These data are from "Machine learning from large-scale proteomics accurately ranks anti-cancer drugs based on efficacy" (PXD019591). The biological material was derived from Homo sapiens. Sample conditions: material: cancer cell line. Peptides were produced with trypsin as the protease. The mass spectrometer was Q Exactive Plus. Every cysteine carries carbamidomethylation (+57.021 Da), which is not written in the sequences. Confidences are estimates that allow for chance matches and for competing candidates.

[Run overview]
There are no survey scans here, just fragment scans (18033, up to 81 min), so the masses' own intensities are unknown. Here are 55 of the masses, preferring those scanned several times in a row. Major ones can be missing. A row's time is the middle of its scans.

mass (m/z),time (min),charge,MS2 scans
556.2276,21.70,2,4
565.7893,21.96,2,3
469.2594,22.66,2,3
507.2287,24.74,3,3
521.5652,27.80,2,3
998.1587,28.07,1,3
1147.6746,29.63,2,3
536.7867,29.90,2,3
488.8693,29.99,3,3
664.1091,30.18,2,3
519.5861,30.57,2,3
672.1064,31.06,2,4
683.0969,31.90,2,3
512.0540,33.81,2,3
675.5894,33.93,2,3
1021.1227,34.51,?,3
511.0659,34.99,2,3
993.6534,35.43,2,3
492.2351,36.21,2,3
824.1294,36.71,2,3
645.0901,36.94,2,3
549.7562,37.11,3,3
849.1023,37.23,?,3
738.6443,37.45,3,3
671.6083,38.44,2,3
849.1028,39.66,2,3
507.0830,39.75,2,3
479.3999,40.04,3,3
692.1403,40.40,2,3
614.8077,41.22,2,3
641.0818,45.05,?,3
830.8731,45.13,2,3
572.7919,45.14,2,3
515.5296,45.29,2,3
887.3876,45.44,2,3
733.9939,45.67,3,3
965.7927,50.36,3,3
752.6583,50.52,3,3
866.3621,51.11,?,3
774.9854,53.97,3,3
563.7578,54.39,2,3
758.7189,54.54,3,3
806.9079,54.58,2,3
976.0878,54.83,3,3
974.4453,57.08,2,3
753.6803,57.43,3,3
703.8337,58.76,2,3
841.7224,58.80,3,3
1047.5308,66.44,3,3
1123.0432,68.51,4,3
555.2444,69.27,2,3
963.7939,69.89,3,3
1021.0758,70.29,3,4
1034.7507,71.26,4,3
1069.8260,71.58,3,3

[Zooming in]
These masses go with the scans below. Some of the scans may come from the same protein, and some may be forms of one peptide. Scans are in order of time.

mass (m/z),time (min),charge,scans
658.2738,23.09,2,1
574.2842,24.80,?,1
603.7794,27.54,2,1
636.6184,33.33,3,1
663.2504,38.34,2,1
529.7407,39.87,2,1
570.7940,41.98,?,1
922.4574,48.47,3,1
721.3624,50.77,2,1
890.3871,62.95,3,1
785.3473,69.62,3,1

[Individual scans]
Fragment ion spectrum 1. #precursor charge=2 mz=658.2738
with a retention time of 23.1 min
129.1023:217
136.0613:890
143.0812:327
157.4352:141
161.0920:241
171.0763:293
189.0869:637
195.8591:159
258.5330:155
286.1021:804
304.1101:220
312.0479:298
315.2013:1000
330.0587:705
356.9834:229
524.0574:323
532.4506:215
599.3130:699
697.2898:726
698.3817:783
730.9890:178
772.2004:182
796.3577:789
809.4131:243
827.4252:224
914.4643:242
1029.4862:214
Candidate: STDSEVSQS(ph)PAK
How sure: fairly high
Also possible: none
Protein: CCR4-NOT transcription complex subunit 3 (CNOT3, O75175)
Peak annotations: [(129.10, "y(1)-H2O"), (161.09, "a(2)"), (171.08, "b(2)-H2O"), (189.09, "b(2)"), (286.10, "b(3)-H2O"), (304.11, "b(3)"), (315.20, "y(3)"), (599.31, "y(6)-H3PO4"), (697.29, "y(6)"), (698.38, "y(7)-H3PO4"), (796.36, "y(7)"), (827.43, "y(8)-H3PO4"), (1029.49, "y(10)-H3PO4")]

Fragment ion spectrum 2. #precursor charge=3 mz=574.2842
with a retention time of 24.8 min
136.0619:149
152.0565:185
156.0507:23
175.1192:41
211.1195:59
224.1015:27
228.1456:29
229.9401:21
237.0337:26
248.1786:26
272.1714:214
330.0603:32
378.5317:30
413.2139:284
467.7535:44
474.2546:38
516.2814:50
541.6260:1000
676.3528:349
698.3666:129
Candidate: ARPGGGGPQRPGPPS(ph)PR
How sure: fairly high
Also possible: none
Protein: Transcription initiation factor TFIID subunit 4 (TAF4, O00268)
Peak annotations: [(175.12, "y(1)"), (211.12, "b(2)-NH3"), (228.15, "b(2)"), (272.17, "y(2)"), (467.75, "b(10)^2+"), (516.28, "b(11)^2+"), (541.63, "precursor-H3PO4^3+"), (676.35, "b(15)-H3PO4^2+"), (698.37, "y(15)-H3PO4^2+")]

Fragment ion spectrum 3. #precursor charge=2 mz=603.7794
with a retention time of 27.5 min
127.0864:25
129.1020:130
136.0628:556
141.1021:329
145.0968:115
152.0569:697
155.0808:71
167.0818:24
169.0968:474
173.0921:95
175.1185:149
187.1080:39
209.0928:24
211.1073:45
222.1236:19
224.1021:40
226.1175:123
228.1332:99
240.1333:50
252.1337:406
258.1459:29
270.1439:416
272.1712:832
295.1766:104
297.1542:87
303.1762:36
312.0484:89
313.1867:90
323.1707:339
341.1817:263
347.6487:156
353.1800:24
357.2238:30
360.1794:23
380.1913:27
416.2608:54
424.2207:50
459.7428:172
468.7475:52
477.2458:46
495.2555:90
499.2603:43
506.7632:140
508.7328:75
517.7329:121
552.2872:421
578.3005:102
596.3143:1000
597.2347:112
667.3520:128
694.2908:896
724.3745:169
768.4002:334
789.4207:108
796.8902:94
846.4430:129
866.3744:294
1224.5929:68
Candidate: ATPATAPGT(ph)SPR
How sure: medium
Also possible: ATPATAPGTS(ph)PR (very low)
The site of the modification is ambiguous.
Protein: Arf-GAP with GTPase, ANK repeat and PH domain-containing protein 3 (AGAP3, Q96P47)
Peak annotations (best match): [(141.10, "internal PA-CO"), (145.10, "a(2)"), (155.08, "b(2)-H2O"), (169.10, "internal PA"), (173.09, "b(2)"), (175.12, "y(1)"), (226.12, "internal APG"), (252.13, "b(3)-H2O"), (270.14, "b(3)"), (272.17, "y(2)"), (313.19, "a(4)"), (323.17, "b(4)-H2O"), (341.18, "b(4)"), (347.65, "y(6)^2+"), (424.22, "b(5)-H2O"), (468.75, "y(10)-H3PO4^2+"), (495.26, "b(6)-H2O"), (499.26, "y(5)-H3PO4"), (508.73, "y(10)-H2O^2+"), (517.73, "y(10)^2+"), (596.31, "y(6)-H3PO4"), (597.23, "y(5)"), (694.29, "y(6)"), (768.40, "y(8)-H3PO4"), (866.37, "y(8)")]

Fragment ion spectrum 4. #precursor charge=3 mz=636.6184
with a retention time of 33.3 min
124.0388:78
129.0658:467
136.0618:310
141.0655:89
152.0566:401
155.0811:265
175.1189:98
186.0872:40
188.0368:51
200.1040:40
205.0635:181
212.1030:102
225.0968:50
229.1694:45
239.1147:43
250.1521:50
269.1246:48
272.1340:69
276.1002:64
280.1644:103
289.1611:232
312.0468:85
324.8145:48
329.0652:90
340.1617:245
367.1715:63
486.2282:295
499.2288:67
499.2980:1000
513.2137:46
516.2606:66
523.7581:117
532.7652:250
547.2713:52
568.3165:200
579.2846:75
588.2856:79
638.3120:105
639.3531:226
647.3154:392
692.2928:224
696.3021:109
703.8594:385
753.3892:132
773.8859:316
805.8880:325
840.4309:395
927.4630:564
Candidate: AGAGM(ox)ITQHSSNAS(ph)PINR
How sure: high
Also possible: none
Protein: SAFB-like transcription modulator (SLTM, Q9NWH9)
Peak annotations: [(129.07, "b(2)"), (175.12, "y(1)"), (186.09, "internal NA"), (200.10, "b(3)"), (205.06, "internal GM(ox)"), (225.10, "internal HS"), (239.11, "b(4)-H2O"), (250.15, "y(4)^2+"), (272.13, "y(2)-NH3"), (276.10, "internal AGM(ox)"), (289.16, "y(2)"), (340.16, "b(5)-CH4SO"), (367.17, "internal TQH"), (499.23, "b(6)-H2O"), (499.30, "y(4)"), (532.77, "y(10)-H3PO4^2+"), (568.32, "y(5)-H3PO4"), (639.35, "y(6)-H3PO4"), (647.32, "y(12)-H3PO4^2+"), (696.30, "y(12)^2+"), (703.86, "y(13)-H3PO4^2+"), (805.89, "y(15)-H3PO4^2+"), (840.43, "y(8)-H3PO4"), (927.46, "y(9)-H3PO4")]

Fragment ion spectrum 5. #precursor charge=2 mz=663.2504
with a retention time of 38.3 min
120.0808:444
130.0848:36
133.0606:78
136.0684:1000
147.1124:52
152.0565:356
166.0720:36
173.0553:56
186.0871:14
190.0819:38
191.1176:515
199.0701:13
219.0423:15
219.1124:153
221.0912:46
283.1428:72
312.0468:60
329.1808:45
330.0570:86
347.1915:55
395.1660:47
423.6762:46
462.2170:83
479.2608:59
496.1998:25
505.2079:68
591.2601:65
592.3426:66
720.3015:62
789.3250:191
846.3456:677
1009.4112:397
Candidate: AFYGS(ph)EEDEAK
How sure: high
Also possible: none
Protein: AP-3 complex subunit beta-2 (AP3B2, Q13367)
Peak annotations: [(120.08, "imm. F"), (130.08, "y(1)-NH3"), (147.11, "y(1)"), (191.12, "a(2)"), (219.11, "b(2)"), (221.09, "internal YG"), (329.18, "y(3)-H2O"), (347.19, "y(3)"), (395.17, "y(7)-H3PO4^2+"), (423.68, "y(8)-H3PO4^2+"), (462.22, "y(4)"), (505.21, "y(9)-H3PO4^2+"), (591.26, "y(5)"), (720.30, "y(6)"), (789.33, "y(7)-H3PO4"), (846.35, "y(8)-H3PO4"), (1009.41, "y(9)-H3PO4")]

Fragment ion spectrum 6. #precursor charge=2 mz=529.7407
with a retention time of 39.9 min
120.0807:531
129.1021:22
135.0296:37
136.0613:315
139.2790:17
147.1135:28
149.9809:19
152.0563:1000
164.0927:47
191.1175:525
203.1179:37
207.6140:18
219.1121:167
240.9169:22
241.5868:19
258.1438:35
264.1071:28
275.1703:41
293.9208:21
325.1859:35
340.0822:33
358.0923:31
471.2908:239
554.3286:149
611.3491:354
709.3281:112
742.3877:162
Candidate: AFMGT(ph)PVQK
How sure: high
Also possible: none
Protein: Proliferation marker protein Ki-67 (MKI67, P46013)
Peak annotations: [(120.08, "imm. F"), (129.10, "y(1)-H2O"), (147.11, "y(1)"), (191.12, "a(2)"), (219.11, "b(2)"), (258.14, "y(2)-NH3"), (275.17, "y(2)"), (325.19, "internal PVQ"), (471.29, "y(4)"), (554.33, "y(5)-H3PO4"), (611.35, "y(6)-H3PO4"), (709.33, "y(6)"), (742.39, "y(7)-H3PO4")]

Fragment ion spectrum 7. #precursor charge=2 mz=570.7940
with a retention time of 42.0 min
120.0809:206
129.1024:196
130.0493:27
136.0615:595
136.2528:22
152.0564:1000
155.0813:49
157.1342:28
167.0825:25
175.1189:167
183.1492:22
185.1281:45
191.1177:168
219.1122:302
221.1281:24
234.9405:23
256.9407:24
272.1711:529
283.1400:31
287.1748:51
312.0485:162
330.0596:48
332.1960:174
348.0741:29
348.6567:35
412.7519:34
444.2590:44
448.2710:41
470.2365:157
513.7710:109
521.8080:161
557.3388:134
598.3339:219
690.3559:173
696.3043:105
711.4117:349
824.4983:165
Candidate: FAILKES(ph)PR
How sure: high
Also possible: none
Protein: Rho GTPase-activating protein 21 (ARHGAP21, Q5T5U3)
Peak annotations: [(120.08, "imm. F"), (157.13, "internal AI-CO"), (175.12, "y(1)"), (185.13, "internal AI"), (191.12, "a(2)"), (219.11, "b(2)"), (272.17, "y(2)"), (332.20, "b(3)"), (348.66, "y(5)^2+"), (412.75, "y(7)-H3PO4^2+"), (448.27, "y(8)-H3PO4^2+"), (470.24, "y(4)-H3PO4"), (521.81, "precursor-H3PO4^2+"), (598.33, "y(5)-H3PO4"), (696.30, "y(5)"), (711.41, "y(6)-H3PO4"), (824.50, "y(7)-H3PO4")]

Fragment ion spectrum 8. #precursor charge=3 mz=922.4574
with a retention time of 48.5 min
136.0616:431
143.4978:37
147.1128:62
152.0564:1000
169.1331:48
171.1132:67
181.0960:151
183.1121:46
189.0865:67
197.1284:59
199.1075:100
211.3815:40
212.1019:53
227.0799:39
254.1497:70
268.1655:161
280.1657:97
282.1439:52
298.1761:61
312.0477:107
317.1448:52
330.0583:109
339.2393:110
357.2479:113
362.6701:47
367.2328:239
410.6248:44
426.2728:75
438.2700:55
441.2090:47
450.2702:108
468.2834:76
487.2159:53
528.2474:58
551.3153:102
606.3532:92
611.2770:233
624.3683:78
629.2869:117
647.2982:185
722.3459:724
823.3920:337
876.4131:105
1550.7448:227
Candidate: TSSTQAAPVAVTTPTVSSGQATPTS(ph)PIK
How sure: fairly high
Also possible: none
Protein: Protein phosphatase 1 regulatory subunit 12A (PPP1R12A, O14974)
Peak annotations: [(147.11, "y(1)"), (189.09, "b(2)"), (268.17, "internal APV"), (280.17, "internal PTV-H2O"), (298.18, "internal PTV"), (317.14, "internal STQ"), (339.24, "y(3)-H2O"), (357.25, "y(3)"), (367.23, "internal PVAV"), (426.27, "y(4)-H3PO4"), (468.28, "internal PVAVT"), (487.22, "b(5)-H2O"), (624.37, "y(6)-H3PO4"), (629.29, "b(7)-H2O"), (647.30, "b(7)"), (722.35, "y(6)"), (823.39, "y(7)"), (876.41, "y(8)-H2O"), (1550.74, "y(15)")]

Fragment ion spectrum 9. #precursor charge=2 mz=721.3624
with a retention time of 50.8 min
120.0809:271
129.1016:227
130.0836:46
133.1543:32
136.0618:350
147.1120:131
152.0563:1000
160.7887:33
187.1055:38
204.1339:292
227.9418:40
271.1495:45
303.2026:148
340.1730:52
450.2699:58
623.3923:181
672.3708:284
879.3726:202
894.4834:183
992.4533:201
Candidate: RNS(ph)LGGDVLFVGK
How sure: high
Also possible: none
Protein: 5'-3' exoribonuclease 2 (XRN2, Q9H0D6)
Peak annotations: [(120.08, "imm. F"), (129.10, "y(1)-H2O"), (147.11, "y(1)"), (187.11, "y(2)-NH3"), (204.13, "y(2)"), (271.15, "b(2)"), (303.20, "y(3)"), (340.17, "b(3)-H3PO4"), (450.27, "y(4)"), (672.37, "precursor-H3PO4^2+"), (879.37, "b(8)"), (894.48, "b(9)-H3PO4"), (992.45, "b(9)")]

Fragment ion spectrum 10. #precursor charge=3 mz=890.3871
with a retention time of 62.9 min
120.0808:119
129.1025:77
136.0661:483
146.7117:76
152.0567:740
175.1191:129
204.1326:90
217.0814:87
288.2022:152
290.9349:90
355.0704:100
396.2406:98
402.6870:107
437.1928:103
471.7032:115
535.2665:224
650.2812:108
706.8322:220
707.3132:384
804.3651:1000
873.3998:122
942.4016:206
Candidate: SESGGLGVSM(ox)VEYVLSSS(ph)PGDSCLR
How sure: low
Also possible: SESGGLGVSM(ox)VEYVLS(ph)SSPGDSCLR (very low); SESGGLGVSM(ox)VEYVLSS(ph)SPGDSCLR (very low)
The site of the modification is ambiguous.
Protein: Pumilio homolog 1 (PUM1, Q14671)
Peak annotations (best match): [(175.12, "y(1)"), (217.08, "b(2)"), (288.20, "y(2)"), (402.69, "y(7)^2+"), (437.19, "y(8)-H3PO4^2+"), (535.27, "y(4)"), (707.31, "y(6)"), (804.37, "y(7)")]

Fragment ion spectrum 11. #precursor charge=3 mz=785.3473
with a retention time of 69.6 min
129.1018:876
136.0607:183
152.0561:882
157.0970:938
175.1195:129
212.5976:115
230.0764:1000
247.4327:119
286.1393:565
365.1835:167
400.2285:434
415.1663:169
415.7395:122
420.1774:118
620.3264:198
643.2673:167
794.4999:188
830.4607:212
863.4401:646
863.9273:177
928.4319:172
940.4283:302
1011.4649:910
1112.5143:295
Candidate: GVEFPMADLDALS(ph)PIHT(ph)PQR
How sure: fairly high
Also possible: none
Protein: TOM1-like protein 2 (TOM1L2, Q6ZVM7)
Peak annotations: [(129.10, "a(2)"), (157.10, "b(2)"), (175.12, "y(1)"), (286.14, "b(3)"), (400.23, "y(3)"), (415.17, "internal PMAD"), (415.74, "y(7)-H3PO4^2+"), (620.33, "y(5)-H3PO4"), (830.46, "y(7)-H3PO4"), (928.43, "y(7)")]

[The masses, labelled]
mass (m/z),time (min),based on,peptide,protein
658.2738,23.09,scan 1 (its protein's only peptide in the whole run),STDSEVSQS(ph)PAK,CNOT3 (rests on one peptide)
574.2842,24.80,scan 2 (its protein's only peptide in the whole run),ARPGGGGPQRPGPPS(ph)PR,TAF4 (rests on one peptide)
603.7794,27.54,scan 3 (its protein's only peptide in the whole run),ATPATAPGT(ph)SPR (site uncertain),AGAP3 (rests on one peptide)
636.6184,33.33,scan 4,AGAGM(ox)ITQHSSNAS(ph)PINR,SLTM
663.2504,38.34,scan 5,AFYGS(ph)EEDEAK,AP3B2
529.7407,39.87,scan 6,AFMGT(ph)PVQK,MKI67
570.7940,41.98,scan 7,FAILKES(ph)PR,ARHGAP21
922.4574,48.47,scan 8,TSSTQAAPVAVTTPTVSSGQATPTS(ph)PIK,PPP1R12A
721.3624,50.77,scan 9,RNS(ph)LGGDVLFVGK,XRN2
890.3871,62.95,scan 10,SESGGLGVSM(ox)VEYVLSSS(ph)PGDSCLR (site uncertain),PUM1
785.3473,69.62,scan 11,GVEFPMADLDALS(ph)PIHT(ph)PQR,TOM1L2